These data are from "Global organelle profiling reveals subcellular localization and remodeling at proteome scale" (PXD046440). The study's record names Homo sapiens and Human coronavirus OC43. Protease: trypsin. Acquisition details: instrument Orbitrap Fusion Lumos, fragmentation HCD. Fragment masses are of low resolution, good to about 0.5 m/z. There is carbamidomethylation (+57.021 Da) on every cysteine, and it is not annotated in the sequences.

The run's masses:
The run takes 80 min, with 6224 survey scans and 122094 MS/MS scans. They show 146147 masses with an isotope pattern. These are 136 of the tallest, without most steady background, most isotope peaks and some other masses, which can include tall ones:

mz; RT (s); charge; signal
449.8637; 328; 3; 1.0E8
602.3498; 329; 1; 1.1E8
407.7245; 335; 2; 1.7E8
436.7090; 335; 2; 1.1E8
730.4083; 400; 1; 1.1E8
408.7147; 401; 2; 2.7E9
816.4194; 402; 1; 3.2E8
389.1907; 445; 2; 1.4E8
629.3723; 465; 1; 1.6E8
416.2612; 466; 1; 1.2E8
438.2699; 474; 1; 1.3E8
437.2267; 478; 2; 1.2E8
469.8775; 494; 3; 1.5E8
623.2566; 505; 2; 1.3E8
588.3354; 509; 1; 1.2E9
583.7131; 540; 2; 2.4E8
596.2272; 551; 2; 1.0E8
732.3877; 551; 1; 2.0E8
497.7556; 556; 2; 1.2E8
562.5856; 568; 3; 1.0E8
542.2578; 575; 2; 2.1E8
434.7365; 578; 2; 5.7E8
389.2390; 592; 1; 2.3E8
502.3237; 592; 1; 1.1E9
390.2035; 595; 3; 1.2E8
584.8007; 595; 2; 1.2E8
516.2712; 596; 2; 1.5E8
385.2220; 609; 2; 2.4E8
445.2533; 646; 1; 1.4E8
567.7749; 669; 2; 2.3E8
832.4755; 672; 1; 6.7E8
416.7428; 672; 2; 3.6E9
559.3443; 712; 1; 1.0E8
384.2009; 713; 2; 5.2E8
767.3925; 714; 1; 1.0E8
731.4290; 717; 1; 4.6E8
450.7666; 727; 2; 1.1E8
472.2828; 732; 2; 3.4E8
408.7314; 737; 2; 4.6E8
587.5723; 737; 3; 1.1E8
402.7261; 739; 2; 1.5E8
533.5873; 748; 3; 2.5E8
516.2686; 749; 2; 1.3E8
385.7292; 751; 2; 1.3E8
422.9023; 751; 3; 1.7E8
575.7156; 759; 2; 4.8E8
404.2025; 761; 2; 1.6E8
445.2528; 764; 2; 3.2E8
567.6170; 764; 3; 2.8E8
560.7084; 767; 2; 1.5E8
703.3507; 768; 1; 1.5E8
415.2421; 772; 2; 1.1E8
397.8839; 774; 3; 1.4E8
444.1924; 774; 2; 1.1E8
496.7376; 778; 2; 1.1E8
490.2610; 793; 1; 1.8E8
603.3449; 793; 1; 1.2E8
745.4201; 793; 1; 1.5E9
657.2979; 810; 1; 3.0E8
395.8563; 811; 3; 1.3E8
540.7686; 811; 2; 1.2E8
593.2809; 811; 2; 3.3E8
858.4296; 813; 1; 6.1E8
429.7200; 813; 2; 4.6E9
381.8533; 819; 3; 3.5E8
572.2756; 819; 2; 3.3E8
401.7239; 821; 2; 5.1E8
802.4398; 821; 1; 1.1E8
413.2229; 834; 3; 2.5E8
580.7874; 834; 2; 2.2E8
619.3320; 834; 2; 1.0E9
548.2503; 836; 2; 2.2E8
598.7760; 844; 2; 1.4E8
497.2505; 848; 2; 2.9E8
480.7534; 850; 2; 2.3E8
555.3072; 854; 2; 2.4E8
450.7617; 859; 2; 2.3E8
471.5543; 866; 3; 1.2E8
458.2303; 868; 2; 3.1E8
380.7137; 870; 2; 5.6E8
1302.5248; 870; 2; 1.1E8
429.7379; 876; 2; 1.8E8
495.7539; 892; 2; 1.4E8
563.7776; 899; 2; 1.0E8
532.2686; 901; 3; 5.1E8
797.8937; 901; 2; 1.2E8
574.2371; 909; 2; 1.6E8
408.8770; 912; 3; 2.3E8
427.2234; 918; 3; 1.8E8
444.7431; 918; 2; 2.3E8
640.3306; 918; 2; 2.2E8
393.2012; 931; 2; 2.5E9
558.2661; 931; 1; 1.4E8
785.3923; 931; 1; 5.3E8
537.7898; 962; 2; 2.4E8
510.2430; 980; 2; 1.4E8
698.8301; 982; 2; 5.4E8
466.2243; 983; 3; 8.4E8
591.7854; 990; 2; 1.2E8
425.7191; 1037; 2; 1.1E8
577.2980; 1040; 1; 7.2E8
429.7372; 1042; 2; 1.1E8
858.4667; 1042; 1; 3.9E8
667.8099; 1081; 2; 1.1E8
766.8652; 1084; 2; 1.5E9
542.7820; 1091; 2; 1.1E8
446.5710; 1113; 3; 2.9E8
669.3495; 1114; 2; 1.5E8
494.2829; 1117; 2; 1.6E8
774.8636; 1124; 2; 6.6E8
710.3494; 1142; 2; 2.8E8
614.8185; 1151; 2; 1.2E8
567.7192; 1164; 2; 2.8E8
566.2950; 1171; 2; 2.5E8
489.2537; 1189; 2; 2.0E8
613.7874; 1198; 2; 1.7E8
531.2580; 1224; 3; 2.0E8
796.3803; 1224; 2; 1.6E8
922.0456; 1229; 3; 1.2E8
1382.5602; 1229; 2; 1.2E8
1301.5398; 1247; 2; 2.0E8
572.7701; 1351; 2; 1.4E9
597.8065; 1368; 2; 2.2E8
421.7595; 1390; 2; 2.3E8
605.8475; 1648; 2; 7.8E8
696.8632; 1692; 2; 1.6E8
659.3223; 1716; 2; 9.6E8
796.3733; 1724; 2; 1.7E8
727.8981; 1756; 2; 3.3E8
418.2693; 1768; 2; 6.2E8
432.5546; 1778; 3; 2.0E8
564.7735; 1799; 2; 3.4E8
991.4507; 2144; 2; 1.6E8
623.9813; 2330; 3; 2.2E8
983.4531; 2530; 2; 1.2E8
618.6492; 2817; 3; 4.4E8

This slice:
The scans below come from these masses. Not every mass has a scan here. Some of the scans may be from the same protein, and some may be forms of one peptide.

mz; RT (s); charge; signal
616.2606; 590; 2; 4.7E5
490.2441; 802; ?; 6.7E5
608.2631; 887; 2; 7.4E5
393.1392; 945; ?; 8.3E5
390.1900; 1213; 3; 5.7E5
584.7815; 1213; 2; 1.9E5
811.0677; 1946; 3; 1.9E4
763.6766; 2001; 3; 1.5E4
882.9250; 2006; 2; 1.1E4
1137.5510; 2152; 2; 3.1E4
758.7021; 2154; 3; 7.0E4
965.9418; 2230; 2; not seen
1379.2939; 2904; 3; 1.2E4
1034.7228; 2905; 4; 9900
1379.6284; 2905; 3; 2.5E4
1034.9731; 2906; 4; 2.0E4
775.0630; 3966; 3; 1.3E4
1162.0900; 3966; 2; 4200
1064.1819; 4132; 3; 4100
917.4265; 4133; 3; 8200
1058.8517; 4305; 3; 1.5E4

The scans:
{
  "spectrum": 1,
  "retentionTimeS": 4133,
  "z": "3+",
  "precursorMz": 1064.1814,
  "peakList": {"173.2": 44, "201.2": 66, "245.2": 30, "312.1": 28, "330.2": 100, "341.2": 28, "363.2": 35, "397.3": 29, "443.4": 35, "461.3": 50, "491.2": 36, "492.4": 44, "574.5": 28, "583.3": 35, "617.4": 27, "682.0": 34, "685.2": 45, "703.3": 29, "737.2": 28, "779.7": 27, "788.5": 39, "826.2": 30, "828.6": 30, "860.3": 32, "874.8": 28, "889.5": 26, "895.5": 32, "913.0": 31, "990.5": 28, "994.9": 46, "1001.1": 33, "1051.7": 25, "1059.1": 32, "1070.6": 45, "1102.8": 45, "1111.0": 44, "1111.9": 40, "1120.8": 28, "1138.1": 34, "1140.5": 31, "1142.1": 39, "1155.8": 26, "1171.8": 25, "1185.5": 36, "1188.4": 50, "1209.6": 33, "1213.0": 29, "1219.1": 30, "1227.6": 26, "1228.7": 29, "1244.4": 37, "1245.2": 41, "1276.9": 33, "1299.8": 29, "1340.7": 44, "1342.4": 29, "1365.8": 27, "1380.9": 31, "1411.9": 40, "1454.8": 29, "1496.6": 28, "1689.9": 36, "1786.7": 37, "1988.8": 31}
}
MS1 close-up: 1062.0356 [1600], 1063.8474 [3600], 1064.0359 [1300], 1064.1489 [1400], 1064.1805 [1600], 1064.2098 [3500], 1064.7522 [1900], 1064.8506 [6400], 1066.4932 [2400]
Assignment: SLEMLELGLSEAQ[+0.9840]VMM[+15.9949]ALSNHLNAVESEK
Est. probability: 0.60
Alternatives: SLEMLELGLSEAQ[+0.9840]VM[+15.9949]MALSNHLNAVESEK, probability 0.20; SLEMLELGLSEAQVMM[+15.9949]ALSNHLNAVESEK with an M+1 precursor, probability 0.10
Marked peaks (best match):
b3: 330.2
b2: 201.2
b4: 461.3
y22^2: 1188.4
y18^2: 994.9
a2: 173.2
y12: 1340.7
y4: 492.4
y13: 1411.9
y23^2: 1244.4
y15: 1689.9
y3: 363.2
y18: 1988.8
y10: 1140.5
b6: 703.3
b5: 574.5
b3-H2O: 312.1
y25^2: 1365.8
y14^2: 779.7
y11: 1227.6
y8: 889.5

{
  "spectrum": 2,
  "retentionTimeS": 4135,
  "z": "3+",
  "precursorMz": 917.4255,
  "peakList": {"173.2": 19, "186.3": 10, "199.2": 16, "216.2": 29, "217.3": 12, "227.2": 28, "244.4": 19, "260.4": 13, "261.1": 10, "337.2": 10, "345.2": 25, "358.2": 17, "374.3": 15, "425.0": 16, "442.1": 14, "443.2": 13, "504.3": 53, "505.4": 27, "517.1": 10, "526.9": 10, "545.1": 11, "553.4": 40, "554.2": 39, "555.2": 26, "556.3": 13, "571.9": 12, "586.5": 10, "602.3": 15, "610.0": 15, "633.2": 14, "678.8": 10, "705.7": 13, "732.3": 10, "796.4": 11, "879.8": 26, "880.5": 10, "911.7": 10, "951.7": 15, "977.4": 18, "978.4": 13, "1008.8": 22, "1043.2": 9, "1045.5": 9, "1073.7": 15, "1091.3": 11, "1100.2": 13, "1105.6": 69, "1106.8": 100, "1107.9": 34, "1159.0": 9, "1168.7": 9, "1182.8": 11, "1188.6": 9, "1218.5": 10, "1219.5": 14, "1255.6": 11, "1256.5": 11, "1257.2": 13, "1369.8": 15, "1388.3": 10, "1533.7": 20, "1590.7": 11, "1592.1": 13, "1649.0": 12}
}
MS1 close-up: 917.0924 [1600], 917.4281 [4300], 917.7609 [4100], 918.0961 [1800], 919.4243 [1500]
Assignment: SQEPLPDDDEEFELPEFVEPFLK with an M+1 precursor
Est. probability: 0.80
Alternatives: none
Marked peaks:
y9: 1105.6
y4: 504.3
y9^2: 553.4
b2: 216.2
b3: 345.2
b2-NH3: 199.2
y10^2: 610.0
b11: 1255.6
b11 M+1: 1256.5

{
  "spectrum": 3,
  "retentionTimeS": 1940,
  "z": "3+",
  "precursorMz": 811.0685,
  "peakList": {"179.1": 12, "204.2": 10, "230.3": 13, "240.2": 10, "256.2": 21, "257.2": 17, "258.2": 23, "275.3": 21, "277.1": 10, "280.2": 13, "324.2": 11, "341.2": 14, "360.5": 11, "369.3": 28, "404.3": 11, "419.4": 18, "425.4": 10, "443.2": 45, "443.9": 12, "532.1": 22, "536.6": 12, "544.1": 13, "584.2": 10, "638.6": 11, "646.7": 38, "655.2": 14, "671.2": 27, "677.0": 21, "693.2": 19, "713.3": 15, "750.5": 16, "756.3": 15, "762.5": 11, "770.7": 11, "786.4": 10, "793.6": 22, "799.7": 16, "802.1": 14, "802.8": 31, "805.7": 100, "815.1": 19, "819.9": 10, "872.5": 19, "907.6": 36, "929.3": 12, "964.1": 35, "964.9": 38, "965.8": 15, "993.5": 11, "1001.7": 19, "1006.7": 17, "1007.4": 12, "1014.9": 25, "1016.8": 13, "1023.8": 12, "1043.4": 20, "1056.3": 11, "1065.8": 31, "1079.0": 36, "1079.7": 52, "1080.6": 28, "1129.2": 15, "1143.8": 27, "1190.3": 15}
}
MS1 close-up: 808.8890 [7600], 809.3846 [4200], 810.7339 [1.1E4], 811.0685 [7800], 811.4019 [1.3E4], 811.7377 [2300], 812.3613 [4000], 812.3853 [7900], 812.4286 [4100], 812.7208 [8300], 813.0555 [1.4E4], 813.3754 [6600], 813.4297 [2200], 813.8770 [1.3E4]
Assignment: RLCQENQWLRDELANTQQK with an M+1 precursor
Est. probability: 0.65
Alternatives: RLCQENQWLRDELANTQ[+0.9840]QK, probability 0.15
Marked peaks (best match):
b17^2: 1079.0
b15^2: 964.1
b16^2: 1014.9
y2-NH3: 258.2
y2: 275.3
b12^2: 815.1
y14^2: 872.5
b10^2: 693.2
b11^2: 750.5
b7: 929.3

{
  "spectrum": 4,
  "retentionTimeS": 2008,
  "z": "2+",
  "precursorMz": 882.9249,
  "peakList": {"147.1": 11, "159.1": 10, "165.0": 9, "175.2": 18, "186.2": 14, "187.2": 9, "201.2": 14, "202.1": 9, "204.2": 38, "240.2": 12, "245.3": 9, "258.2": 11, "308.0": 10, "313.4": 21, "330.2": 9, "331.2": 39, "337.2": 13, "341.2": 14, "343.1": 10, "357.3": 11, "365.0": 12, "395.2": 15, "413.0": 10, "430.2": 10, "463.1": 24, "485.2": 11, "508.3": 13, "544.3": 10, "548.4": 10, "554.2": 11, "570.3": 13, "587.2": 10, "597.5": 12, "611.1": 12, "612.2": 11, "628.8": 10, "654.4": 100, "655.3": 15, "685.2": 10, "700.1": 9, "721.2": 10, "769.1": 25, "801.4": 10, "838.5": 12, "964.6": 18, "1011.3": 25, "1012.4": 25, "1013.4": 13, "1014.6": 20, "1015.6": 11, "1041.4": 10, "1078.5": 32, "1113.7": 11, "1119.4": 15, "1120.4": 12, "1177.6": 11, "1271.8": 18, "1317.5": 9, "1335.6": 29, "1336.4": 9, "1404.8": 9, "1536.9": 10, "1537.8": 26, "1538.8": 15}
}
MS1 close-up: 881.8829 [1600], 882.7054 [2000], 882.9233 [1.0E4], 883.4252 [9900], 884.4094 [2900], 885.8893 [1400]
Assignment: DSQVGTVNYM[+15.9949]PPEAIK
Est. probability: 0.98
Alternatives: none
Marked peaks:
y6: 654.4
b3 or y3: 331.2
y9: 1078.5
y12: 1335.6
a2: 175.2
y8: 964.6
y6 M+1: 655.3
b6-H2O: 570.3
y10: 1177.6
y1: 147.1
b8 or y7: 801.4
b4: 430.2
y12 M+1: 1336.4

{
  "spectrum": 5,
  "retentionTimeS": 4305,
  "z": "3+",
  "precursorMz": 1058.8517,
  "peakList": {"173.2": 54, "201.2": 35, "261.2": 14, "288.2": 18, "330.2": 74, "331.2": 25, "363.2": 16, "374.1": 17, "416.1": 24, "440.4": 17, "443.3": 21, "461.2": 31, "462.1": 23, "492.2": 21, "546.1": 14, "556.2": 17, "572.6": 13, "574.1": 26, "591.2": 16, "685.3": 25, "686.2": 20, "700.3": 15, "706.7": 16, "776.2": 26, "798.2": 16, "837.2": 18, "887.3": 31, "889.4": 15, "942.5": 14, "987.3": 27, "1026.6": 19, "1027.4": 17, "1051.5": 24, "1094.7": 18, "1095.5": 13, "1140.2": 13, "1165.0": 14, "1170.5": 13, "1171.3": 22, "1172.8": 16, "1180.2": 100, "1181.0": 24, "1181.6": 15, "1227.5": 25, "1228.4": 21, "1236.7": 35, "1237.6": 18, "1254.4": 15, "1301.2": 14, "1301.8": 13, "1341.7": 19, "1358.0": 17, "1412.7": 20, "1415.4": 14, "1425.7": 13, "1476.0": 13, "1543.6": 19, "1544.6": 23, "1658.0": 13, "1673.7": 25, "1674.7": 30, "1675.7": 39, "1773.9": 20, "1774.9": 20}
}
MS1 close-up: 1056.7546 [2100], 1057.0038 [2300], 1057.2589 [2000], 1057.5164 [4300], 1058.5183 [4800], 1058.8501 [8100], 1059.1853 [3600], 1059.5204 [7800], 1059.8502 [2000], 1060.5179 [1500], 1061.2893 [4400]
Assignment: SLEMLELGLSEAQVMMALSN[+0.9840]HLNAVESEK
Est. probability: 0.85
Alternatives: none
Marked peaks:
y22^2: 1180.2
b3: 330.2
a2: 173.2
y15 M+1: 1675.7
b2: 201.2
y23^2: 1236.7
y16^2: 887.3
b4: 461.2
y15: 1674.7
y18^2: 987.3
b5: 574.1
y7: 776.2
b6-H2O: 685.3
y19^2: 1051.5
y28^2: 1544.6
y22-H2O^2: 1171.3
y4: 492.2
y16 M+1: 1774.9
y16: 1773.9
y13: 1412.7
y9: 1026.6
y12: 1341.7
y14: 1543.6
b5-H2O: 556.2
y25^2: 1358.0
y5: 591.2
y3: 363.2
y8: 889.4
y17-H2O^2: 942.5
y24^2: 1301.2

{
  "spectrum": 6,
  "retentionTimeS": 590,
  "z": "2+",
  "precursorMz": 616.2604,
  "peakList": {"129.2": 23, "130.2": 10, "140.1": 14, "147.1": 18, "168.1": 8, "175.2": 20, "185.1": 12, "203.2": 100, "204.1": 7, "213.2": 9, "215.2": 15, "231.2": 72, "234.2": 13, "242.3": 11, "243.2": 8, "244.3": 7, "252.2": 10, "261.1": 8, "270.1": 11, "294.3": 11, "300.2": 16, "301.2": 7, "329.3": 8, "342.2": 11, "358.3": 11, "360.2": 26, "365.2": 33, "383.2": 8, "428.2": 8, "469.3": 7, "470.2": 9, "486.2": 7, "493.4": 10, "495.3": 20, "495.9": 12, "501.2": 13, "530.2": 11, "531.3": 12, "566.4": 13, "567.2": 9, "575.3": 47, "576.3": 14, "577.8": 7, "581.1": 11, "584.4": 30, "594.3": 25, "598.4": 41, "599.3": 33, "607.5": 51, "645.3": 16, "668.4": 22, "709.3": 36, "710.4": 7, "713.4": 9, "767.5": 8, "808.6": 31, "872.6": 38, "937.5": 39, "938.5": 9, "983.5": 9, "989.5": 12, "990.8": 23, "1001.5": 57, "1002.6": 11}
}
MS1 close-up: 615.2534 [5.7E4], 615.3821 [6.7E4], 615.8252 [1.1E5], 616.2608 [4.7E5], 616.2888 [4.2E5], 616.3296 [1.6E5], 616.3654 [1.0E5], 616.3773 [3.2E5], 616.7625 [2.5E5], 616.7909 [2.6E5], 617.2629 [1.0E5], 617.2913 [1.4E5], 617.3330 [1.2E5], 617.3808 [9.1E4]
Assignment: TEEYDTQAM[+15.9949]K
Est. probability: 0.99
Alternatives: none
Marked peaks:
a2: 203.2
b2: 231.2
y8: 1001.5
p-H2O^2: 607.5
y7: 872.6
y6: 709.3
y3: 365.2
b3: 360.2
y5: 594.3
y1-H2O: 129.2
a4: 495.3
y1: 147.1
y8^2: 501.2
y2: 294.3
y8 M+1: 1002.6
b3-H2O: 342.2
y4: 493.4
y8-H2O: 983.5
b2-H2O: 213.2
y6 M+1: 710.4

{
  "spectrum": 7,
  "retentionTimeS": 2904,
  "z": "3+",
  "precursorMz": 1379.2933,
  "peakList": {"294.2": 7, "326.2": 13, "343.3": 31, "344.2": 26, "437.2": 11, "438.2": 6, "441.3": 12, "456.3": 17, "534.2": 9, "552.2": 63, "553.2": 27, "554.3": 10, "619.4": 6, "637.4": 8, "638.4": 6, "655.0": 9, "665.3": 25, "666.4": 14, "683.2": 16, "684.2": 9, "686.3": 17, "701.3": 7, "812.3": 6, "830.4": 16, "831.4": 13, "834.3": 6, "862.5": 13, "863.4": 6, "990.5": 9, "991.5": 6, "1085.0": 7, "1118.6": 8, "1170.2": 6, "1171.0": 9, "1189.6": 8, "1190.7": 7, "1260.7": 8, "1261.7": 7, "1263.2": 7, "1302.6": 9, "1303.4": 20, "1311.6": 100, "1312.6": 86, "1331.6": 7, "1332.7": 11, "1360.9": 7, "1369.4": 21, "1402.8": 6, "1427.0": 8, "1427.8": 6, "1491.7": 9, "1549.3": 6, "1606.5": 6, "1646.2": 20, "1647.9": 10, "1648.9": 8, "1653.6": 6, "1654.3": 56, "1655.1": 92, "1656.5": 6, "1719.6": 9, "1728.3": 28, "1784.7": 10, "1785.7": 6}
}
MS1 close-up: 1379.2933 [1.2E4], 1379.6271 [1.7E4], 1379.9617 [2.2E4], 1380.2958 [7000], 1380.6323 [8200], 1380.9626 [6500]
Assignment: EPLDDLFPNDEDDPGQGIQQQHSSAAAAAQQGGYEIPAR
Est. probability: 0.90
Alternatives: none
Marked peaks:
y26^2: 1311.6
b5-H2O: 552.2
y3: 343.3
b5-H2O M+1: 553.2
b6-H2O: 665.3
y4: 456.3
b6: 683.2
b7: 830.4
b6-H2O M+1: 666.4
y8: 862.5
y3-NH3: 326.2
b4-H2O: 437.2
y17: 1647.9
b6 M+1: 684.2
y9: 990.5
y12: 1260.7
y10: 1118.6
y11: 1189.6
y17 M+1: 1648.9
y11 M+1: 1190.7
y21^2: 1085.0
y12 M+1: 1261.7
y13: 1331.6
y32^2: 1653.6
y14: 1402.8
y8 M+1: 863.4
y23^2: 1170.2
y9 M+1: 991.5
b7-H2O: 812.3

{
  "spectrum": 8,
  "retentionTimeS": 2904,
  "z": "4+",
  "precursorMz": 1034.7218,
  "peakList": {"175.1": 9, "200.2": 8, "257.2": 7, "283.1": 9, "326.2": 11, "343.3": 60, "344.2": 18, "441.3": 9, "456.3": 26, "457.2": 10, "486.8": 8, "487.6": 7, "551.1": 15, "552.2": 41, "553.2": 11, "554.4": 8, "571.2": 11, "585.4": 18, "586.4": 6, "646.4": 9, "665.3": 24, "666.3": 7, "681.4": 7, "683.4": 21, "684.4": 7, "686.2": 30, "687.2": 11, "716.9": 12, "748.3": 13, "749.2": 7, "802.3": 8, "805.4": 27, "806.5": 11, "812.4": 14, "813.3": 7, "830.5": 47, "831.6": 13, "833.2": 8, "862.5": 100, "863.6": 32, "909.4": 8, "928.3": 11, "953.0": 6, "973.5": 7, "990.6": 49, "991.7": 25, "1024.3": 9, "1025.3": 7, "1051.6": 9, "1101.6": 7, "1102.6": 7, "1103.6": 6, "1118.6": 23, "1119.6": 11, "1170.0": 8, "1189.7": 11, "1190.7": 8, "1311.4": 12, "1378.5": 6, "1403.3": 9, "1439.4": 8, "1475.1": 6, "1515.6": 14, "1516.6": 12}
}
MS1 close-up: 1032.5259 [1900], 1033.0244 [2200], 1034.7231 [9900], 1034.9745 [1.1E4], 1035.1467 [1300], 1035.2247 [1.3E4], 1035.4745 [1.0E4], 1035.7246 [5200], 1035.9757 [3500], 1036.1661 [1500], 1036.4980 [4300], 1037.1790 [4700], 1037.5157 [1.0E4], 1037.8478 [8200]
The same neutral mass as scan 7, at another charge and at about the same time. The peaks in common include that scan's b7, y3, y4, y8, y9, y10, y23^2 and y26^2.
Assignment: EPLDDLFPNDEDDPGQGIQQQHSSAAAAAQQGGYEIPAR
Est. probability: 0.90
Alternatives: none
Marked peaks:
y8: 862.5
y3: 343.3
y9: 990.6
b7: 830.5
b5-H2O: 552.2
y8 M+1: 863.6
y7: 805.4
y4: 456.3
y9 M+1: 991.7
b6-H2O: 665.3
y10: 1118.6
b6: 683.4
y5: 585.4
b7-H2O: 812.4
b13: 1515.6
y6: 748.3
b7 M+1: 831.6
b13 M+1: 1516.6
y26^2: 1311.4
y3-NH3: 326.2
b5-H2O M+1: 553.2
y11 or y34^3: 1189.7
y10 M+1: 1119.6
y7 M+1: 806.5
y4 M+1: 457.2
b26^2: 1403.3
y1: 175.1
a7: 802.3
b8-H2O: 909.4
y23^2: 1170.0
y6 M+1: 749.2
y9-NH3: 973.5
b6-H2O M+1: 666.3
b7-H2O M+1: 813.3
y10-NH3: 1101.6
b6 M+1: 684.4
y5 M+1: 586.4

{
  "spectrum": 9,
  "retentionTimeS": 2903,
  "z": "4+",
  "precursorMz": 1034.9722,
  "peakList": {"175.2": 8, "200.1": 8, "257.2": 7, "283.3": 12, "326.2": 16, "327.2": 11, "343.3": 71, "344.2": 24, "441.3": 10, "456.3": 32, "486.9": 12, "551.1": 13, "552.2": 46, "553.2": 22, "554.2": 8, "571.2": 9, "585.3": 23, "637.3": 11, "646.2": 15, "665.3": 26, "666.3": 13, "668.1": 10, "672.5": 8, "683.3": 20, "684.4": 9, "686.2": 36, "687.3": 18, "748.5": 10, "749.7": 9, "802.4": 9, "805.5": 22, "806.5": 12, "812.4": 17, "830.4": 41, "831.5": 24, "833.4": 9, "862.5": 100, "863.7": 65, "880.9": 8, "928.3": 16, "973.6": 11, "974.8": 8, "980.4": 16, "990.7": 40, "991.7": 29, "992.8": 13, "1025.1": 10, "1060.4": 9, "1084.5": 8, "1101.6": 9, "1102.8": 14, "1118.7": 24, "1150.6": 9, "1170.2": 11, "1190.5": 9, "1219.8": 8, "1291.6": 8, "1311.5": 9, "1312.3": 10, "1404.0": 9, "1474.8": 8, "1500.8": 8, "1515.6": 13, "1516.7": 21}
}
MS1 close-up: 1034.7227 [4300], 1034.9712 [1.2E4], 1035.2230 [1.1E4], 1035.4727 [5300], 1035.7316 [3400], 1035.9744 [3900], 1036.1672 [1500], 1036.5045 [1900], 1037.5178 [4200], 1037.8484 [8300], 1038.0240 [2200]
Assignment: EPLDDLFPNDEDDPGQGIQQQHSSAAAAAQQGGYEIPAR with an M+1 precursor
Est. probability: 0.30
Alternatives: EPLDDLFPNDEDDPGQ[+0.9840]GIQQQHSSAAAAAQQGGYEIPAR, probability 0.20; EPLDDLFPN[+0.9840]DEDDPGQGIQQQHSSAAAAAQQGGYEIPAR, probability 0.10; EPLDDLFPNDEDDPGQGIQ[+0.9840]QQHSSAAAAAQQGGYEIPAR, probability 0.05
Marked peaks (best match):
y8: 862.5
y3: 343.3
b5-H2O: 552.2
b7: 830.4
y9: 990.7
y4: 456.3
y9 M+1: 991.7
b6-H2O: 665.3
b7 M+1: 831.5
y10: 1118.7
y5: 585.3
b5-H2O M+1: 553.2
y7: 805.5
b6: 683.3
b7-H2O: 812.4
y3-NH3: 326.2
b13: 1515.6
b6-H2O M+1: 666.3
y7 M+1: 806.5
y9-NH3: 973.6
y23^2: 1170.2
y6: 748.5
y26^2: 1311.5
y10-NH3: 1101.6
a7: 802.4
b6 M+1: 684.4
y9-NH3 M+1: 974.8
y1: 175.2
b29-H2O^2: 1500.8

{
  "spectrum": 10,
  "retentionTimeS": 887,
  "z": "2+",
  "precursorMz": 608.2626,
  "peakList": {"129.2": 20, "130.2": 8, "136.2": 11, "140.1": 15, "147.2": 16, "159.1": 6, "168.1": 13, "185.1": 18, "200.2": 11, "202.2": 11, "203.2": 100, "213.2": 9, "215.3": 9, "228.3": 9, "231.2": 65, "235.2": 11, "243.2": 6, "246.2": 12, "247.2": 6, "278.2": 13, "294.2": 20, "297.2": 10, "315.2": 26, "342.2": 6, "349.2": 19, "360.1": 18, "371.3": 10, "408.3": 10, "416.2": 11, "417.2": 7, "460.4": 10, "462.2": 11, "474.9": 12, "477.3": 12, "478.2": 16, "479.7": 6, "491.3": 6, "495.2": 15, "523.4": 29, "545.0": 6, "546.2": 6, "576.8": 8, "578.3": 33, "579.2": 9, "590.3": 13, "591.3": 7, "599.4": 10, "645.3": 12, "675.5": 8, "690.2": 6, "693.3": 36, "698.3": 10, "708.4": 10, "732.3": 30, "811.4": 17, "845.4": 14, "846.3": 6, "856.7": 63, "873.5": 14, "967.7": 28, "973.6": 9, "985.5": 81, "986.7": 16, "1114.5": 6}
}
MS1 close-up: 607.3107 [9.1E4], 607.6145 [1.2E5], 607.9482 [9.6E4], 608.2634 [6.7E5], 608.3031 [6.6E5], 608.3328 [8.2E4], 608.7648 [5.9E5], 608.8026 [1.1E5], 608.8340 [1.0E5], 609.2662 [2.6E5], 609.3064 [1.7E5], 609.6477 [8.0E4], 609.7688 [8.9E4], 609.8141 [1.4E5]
Relative to scan 6, this peptide measures about 16.00 Da lighter. Shared peaks include scan 6's b2, b3 and y1. Shifted by that mass: that scan's y2 to 278.2, y3 to 349.2, y4 to 477.3, y5 to 578.3, y6 to 693.3.
Assignment: TEEYDTQAMK
Est. probability: 0.99
Alternatives: none
Marked peaks:
a2: 203.2
y8: 985.5
b2: 231.2
y6: 693.3
y5: 578.3
b4: 523.4
y1-H2O: 129.2
y3: 349.2
b3: 360.1
y8 M+1: 986.7
y1: 147.2
a4: 495.2
y2: 278.2
y4: 477.3
imm Y: 136.2
p-H2O^2: 599.4
b2-H2O: 213.2
y5 M+1: 579.2
b3-H2O: 342.2
y9: 1114.5

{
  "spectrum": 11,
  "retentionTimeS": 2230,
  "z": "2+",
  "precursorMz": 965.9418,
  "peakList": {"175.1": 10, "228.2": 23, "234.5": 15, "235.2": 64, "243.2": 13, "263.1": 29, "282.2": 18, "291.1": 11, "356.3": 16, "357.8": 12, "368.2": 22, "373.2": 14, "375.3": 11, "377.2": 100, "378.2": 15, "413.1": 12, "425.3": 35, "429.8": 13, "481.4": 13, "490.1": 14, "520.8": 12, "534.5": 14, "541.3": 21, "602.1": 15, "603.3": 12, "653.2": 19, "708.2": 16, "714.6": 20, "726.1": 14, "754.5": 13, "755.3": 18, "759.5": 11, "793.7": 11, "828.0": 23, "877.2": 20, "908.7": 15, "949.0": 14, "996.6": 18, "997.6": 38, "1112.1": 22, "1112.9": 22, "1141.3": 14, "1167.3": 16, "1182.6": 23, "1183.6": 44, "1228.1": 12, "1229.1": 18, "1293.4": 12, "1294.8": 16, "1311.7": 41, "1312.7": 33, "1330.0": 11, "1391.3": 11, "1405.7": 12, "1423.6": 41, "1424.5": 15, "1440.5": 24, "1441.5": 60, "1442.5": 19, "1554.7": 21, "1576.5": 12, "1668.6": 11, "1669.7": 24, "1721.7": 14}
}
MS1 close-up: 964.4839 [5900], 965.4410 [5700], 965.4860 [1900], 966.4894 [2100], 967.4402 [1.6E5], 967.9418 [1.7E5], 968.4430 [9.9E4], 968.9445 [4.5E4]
Assignment: YVNLEEADNQ[+0.9840]TLDSYR
Est. probability: 0.50
Alternatives: YVNLEEADN[+0.9840]QTLDSYR, probability 0.35; YVNLEEADNQTLDSYR with an M+1 precursor, probability 0.05
Marked peaks (best match):
b3: 377.2
a2: 235.2
y12: 1441.5
y10: 1183.6
y8: 997.6
y3: 425.3
b2: 263.1
y13: 1554.7
y12 M+1: 1442.5
y5: 653.2
b3 M+1: 378.2
b4: 490.1
y6: 754.5
y14: 1668.6
y1: 175.1

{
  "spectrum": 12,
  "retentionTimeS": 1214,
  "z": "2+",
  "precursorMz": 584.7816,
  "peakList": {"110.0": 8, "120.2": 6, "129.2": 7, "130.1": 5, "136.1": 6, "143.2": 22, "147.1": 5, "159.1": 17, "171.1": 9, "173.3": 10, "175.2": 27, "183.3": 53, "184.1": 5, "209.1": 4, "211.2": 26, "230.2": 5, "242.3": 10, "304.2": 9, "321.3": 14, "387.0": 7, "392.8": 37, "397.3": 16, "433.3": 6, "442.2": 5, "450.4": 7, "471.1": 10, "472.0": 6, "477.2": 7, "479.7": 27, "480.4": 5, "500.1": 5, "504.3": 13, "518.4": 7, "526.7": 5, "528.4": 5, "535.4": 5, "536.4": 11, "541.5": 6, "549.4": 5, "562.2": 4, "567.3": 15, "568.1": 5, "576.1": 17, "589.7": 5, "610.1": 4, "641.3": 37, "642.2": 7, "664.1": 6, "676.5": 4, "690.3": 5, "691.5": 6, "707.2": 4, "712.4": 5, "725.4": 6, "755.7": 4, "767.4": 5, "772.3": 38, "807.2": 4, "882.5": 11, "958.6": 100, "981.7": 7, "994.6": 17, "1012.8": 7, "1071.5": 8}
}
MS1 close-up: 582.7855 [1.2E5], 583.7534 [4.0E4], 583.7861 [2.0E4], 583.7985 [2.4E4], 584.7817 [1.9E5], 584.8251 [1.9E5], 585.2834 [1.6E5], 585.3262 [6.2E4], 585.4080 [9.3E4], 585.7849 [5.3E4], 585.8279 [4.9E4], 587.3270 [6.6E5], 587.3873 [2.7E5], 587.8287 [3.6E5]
Assignment: PIWMHAEER
Est. probability: 0.99
Alternatives: none
Marked peaks:
y7: 958.6
a2: 183.3
y6: 772.3
y5: 641.3
y7^2: 479.7
y1: 175.2
b2: 211.2
p-H2O^2: 576.1
b8: 994.6
imm W: 159.1
b3: 397.3
y5^2: 321.3
y4: 504.3
y8^2: 536.4
y2: 304.2
imm H: 110.0
y8: 1071.5
y5 M+1: 642.2
y6^2: 387.0
y3: 433.3
b4: 528.4

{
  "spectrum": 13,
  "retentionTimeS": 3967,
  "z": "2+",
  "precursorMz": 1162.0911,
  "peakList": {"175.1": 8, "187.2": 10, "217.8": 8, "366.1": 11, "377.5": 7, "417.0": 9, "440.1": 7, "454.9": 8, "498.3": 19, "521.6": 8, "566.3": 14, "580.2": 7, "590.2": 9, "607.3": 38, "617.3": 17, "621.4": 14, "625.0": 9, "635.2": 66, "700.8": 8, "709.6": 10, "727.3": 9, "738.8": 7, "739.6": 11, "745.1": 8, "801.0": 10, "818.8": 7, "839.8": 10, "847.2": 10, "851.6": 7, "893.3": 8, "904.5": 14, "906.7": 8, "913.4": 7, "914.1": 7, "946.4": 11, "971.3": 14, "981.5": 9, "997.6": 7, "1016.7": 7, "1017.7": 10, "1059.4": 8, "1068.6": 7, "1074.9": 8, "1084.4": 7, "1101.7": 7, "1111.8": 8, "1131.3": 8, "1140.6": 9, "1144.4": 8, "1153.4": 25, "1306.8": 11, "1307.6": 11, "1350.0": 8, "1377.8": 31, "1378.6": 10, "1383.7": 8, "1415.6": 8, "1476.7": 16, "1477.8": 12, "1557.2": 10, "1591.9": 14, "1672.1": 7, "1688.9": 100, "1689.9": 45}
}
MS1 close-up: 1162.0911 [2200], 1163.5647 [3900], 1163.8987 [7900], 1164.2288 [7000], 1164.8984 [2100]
Assignment: TSGHDHPDVATMLNILALVYR
Est. probability: 0.99
Alternatives: none
Marked peaks:
y15: 1688.9
b6: 635.2
y15 M+1: 1689.9
a6: 607.3
y12: 1377.8
p-H2O^2: 1153.4
b5: 498.3
b6-H2O: 617.3
b14: 1476.7
y5: 621.4
y16-H2O^2: 904.5
y17^2: 971.3
y14: 1591.9
b14 M+1: 1477.8
y11: 1306.8
b9: 946.4
y11 M+1: 1307.6
b4-NH3: 366.1
y12 M+1: 1378.6
b8: 847.2
y1: 175.1
y20^2: 1111.8
y16^2: 913.4

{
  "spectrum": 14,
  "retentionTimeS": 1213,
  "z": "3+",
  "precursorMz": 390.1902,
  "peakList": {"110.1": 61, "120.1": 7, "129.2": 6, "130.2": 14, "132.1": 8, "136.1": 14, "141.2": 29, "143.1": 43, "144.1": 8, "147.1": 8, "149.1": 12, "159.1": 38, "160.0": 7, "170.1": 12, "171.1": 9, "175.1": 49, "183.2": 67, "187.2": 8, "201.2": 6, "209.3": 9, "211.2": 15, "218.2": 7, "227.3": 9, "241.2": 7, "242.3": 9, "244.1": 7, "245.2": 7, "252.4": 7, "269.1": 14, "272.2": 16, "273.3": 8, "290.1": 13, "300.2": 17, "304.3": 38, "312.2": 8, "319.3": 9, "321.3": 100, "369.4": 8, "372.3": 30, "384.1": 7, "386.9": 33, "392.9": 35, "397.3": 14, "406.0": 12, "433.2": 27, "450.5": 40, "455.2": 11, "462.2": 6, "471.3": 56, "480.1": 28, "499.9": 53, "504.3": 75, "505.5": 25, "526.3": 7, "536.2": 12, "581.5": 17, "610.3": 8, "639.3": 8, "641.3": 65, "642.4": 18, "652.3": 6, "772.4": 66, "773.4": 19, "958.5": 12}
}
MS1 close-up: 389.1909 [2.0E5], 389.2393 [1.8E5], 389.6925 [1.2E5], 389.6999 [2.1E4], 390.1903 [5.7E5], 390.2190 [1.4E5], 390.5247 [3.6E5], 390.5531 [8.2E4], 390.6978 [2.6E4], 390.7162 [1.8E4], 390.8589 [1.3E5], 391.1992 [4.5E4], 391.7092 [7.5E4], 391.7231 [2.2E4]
The same neutral mass as scan 12, at another charge and at about the same time. Shared peaks include scan 12's y4, y5, y5^2, y6, y6^2, y7, y7^2 and y8^2.
Assignment: PIWMHAEER
Est. probability: 0.99
Alternatives: none
Marked peaks:
y5^2: 321.3
y4: 504.3
a2: 183.2
y6: 772.4
y5: 641.3
imm H: 110.1
y1: 175.1
y2: 304.3
imm W: 159.1
y6^2: 386.9
y7^2: 480.1
y3: 433.2
y6 M+1: 773.4
y5 M+1: 642.4
b2: 211.2
b3: 397.3
y7: 958.5
y8^2: 536.2
y5-H2O^2: 312.2

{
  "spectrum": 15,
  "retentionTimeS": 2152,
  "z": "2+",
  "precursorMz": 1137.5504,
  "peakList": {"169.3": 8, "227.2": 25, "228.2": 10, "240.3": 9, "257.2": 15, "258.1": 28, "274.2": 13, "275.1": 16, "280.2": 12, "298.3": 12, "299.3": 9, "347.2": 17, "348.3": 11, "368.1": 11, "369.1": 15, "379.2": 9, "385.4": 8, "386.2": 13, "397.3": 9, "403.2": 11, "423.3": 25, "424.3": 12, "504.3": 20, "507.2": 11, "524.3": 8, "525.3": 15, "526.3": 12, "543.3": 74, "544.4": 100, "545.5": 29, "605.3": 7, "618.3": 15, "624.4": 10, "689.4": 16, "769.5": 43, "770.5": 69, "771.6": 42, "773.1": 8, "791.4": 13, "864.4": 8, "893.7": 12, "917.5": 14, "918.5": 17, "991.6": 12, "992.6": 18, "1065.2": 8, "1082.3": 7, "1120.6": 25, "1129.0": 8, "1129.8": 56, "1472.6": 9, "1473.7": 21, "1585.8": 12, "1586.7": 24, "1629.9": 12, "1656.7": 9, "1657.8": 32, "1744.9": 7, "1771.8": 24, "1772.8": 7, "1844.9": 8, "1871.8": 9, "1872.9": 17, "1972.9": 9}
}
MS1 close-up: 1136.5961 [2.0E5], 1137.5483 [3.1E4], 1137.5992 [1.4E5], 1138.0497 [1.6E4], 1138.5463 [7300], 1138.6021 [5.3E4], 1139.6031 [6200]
Assignment: LCQENQWLRDELANTQQK
Est. probability: 0.99
Alternatives: none
Marked peaks:
y2-NH3: 258.1
y4: 504.3
y15: 1872.9
y2: 275.1
y6: 689.4
y2-H2O: 257.2
y5: 618.3
b2: 274.2
y3-NH3: 386.2
b12: 1585.8
y13: 1629.9
y3: 403.2
b11: 1472.6
b15: 1871.8
b13: 1656.7

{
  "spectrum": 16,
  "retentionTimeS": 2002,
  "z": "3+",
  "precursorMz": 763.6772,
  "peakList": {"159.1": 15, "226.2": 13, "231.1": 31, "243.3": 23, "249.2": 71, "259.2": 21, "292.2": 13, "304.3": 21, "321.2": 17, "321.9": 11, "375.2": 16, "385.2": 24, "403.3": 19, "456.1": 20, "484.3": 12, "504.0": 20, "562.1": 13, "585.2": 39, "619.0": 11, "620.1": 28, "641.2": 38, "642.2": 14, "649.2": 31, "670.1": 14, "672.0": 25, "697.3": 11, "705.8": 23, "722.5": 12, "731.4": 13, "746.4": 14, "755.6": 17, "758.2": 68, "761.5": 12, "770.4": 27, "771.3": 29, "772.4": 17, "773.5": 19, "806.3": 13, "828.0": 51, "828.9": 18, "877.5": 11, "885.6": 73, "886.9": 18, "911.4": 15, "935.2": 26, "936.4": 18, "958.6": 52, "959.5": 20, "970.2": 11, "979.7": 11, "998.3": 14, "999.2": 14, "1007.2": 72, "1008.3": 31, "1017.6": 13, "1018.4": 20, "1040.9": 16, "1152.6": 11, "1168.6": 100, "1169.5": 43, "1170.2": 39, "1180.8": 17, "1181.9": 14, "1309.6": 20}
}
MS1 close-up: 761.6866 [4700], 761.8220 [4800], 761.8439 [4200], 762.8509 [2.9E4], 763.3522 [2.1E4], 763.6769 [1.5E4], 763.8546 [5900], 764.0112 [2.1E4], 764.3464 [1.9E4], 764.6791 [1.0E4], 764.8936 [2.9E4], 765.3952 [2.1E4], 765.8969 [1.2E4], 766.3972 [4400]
Compared with scan 14, this peptide measures about 1120.46 Da heavier. Recurring here: scan 14's y2, y5, y5^2 and y7.
Assignment: EFGSVDDENKPIWMHAEER
Est. probability: 0.99
Alternatives: none
Marked peaks:
y9: 1168.6
y14^2: 885.6
y17^2: 1007.2
a2: 249.2
y7: 958.6
y13^2: 828.0
y9 M+1: 1169.5
y9^2: 585.2
y5: 641.2
y10^2: 649.2
y12^2: 770.4
y15^2: 935.2
y17^3: 672.0
y11^2 or b18^3: 705.8
y2: 304.3
b2-H2O: 259.2
y7 M+1: 959.5
b4-H2O: 403.3
y5^2: 321.2
imm W: 159.1
y5 M+1: 642.2

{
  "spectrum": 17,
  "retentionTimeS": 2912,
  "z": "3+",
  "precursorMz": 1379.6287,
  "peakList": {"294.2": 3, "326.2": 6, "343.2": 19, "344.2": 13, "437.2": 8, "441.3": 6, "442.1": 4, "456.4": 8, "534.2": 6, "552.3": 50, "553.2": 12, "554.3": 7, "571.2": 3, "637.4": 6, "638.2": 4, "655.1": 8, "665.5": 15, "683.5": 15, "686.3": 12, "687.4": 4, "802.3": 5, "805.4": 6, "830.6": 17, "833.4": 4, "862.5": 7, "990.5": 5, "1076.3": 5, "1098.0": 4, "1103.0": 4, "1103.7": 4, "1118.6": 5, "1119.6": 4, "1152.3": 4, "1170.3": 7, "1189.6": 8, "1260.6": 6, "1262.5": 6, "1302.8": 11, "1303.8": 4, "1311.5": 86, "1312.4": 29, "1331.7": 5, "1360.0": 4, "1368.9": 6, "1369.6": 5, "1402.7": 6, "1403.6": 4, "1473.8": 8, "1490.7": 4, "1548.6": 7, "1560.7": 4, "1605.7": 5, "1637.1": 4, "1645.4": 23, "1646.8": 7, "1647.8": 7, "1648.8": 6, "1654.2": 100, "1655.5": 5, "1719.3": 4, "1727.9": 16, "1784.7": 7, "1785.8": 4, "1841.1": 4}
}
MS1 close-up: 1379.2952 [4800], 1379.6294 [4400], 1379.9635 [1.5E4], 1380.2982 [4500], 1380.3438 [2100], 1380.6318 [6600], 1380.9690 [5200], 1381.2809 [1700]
Assignment: EPLDDLFPN[+0.9840]DEDDPGQGIQQQHSSAAAAAQQGGYEIPAR
Est. probability: 0.45
Alternatives: EPLDDLFPNDEDDPGQ[+0.9840]GIQQQHSSAAAAAQQGGYEIPAR, probability 0.15; EPLDDLFPNDEDDPGQGIQQ[+0.9840]QHSSAAAAAQQGGYEIPAR, probability 0.10; EPLDDLFPNDEDDPGQGIQ[+0.9840]QQHSSAAAAAQQGGYEIPAR, probability 0.10
Marked peaks (best match):
y32^2: 1654.2
y26^2: 1311.5
b5-H2O: 552.3
y32-H2O^2: 1645.4
y3: 343.2
b7: 830.6
y33^2: 1727.9
b6: 683.5
b5-H2O M+1: 553.2
y11: 1189.6
b4-H2O: 437.2
y4: 456.4
y15: 1473.8
y23^2: 1170.3
y8: 862.5
y3-NH3: 326.2
y7: 805.4
y12: 1260.6
y27^2: 1368.9
y14: 1402.7
y31^2: 1605.7
y13: 1331.7
y9: 990.5
y10: 1118.6
y29^2: 1490.7
y10 M+1: 1119.6
y16: 1560.7

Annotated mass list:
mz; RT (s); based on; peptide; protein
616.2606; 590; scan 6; TEEYDTQAM[+15.9949]K; CLPTM1L
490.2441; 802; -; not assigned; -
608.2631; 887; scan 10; TEEYDTQAMK; CLPTM1L
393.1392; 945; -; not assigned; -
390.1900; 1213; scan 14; PIWMHAEER; KLC1 (or a close relative)
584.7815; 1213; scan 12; PIWMHAEER; KLC1 (or a close relative)
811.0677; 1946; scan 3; RLCQENQWLRDELANTQQK with an M+1 precursor (uncertain); KLC1, if the peptide is right
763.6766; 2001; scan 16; EFGSVDDENKPIWMHAEER; KLC1
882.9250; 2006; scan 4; DSQVGTVNYM[+15.9949]PPEAIK; TTK
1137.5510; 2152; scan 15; LCQENQWLRDELANTQQK; KLC1
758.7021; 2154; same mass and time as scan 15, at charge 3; LCQENQWLRDELANTQQK; KLC1
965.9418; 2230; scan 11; YVNLEEADNQ[+0.9840]TLDSYR (modification uncertain); TTK
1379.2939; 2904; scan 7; EPLDDLFPNDEDDPGQGIQQQHSSAAAAAQQGGYEIPAR; KLC1
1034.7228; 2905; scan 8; EPLDDLFPNDEDDPGQGIQQQHSSAAAAAQQGGYEIPAR; KLC1
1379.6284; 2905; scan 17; EPLDDLFPN[+0.9840]DEDDPGQGIQQQHSSAAAAAQQGGYEIPAR (only a guess); KLC1, if the peptide is right
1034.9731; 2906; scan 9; EPLDDLFPNDEDDPGQGIQQQHSSAAAAAQQGGYEIPAR with an M+1 precursor (only a guess); KLC1, if the peptide is right
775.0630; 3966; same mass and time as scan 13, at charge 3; TSGHDHPDVATMLNILALVYR; KLC1 (or a close relative)
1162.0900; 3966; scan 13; TSGHDHPDVATMLNILALVYR; KLC1 (or a close relative)
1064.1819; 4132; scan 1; SLEMLELGLSEAQ[+0.9840]VMM[+15.9949]ALSNHLNAVESEK (modification uncertain); KLC1
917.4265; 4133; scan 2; SQEPLPDDDEEFELPEFVEPFLK with an M+1 precursor (uncertain); PRPF8, if the peptide is right
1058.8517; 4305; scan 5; SLEMLELGLSEAQVMMALSN[+0.9840]HLNAVESEK; KLC1

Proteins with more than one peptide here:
- Scans 1, 5, 7, 8, 12, 13, 14, 15 and 16: 6 peptides of Kinesin light chain 1 (KLC1, Q07866). These scans cover residues 75-103, 113-130, 174-212, 246-266 and 415-433 of its 573 residues. 2 of the peptides could also come from a close relative. Scans 3, 9 and 17 may belong here too.
- Scans 4 and 11: 2 peptides of Dual specificity protein kinase TTK (TTK, P33981). These scans cover residues 554-569 and 681-696 of its 857 residues.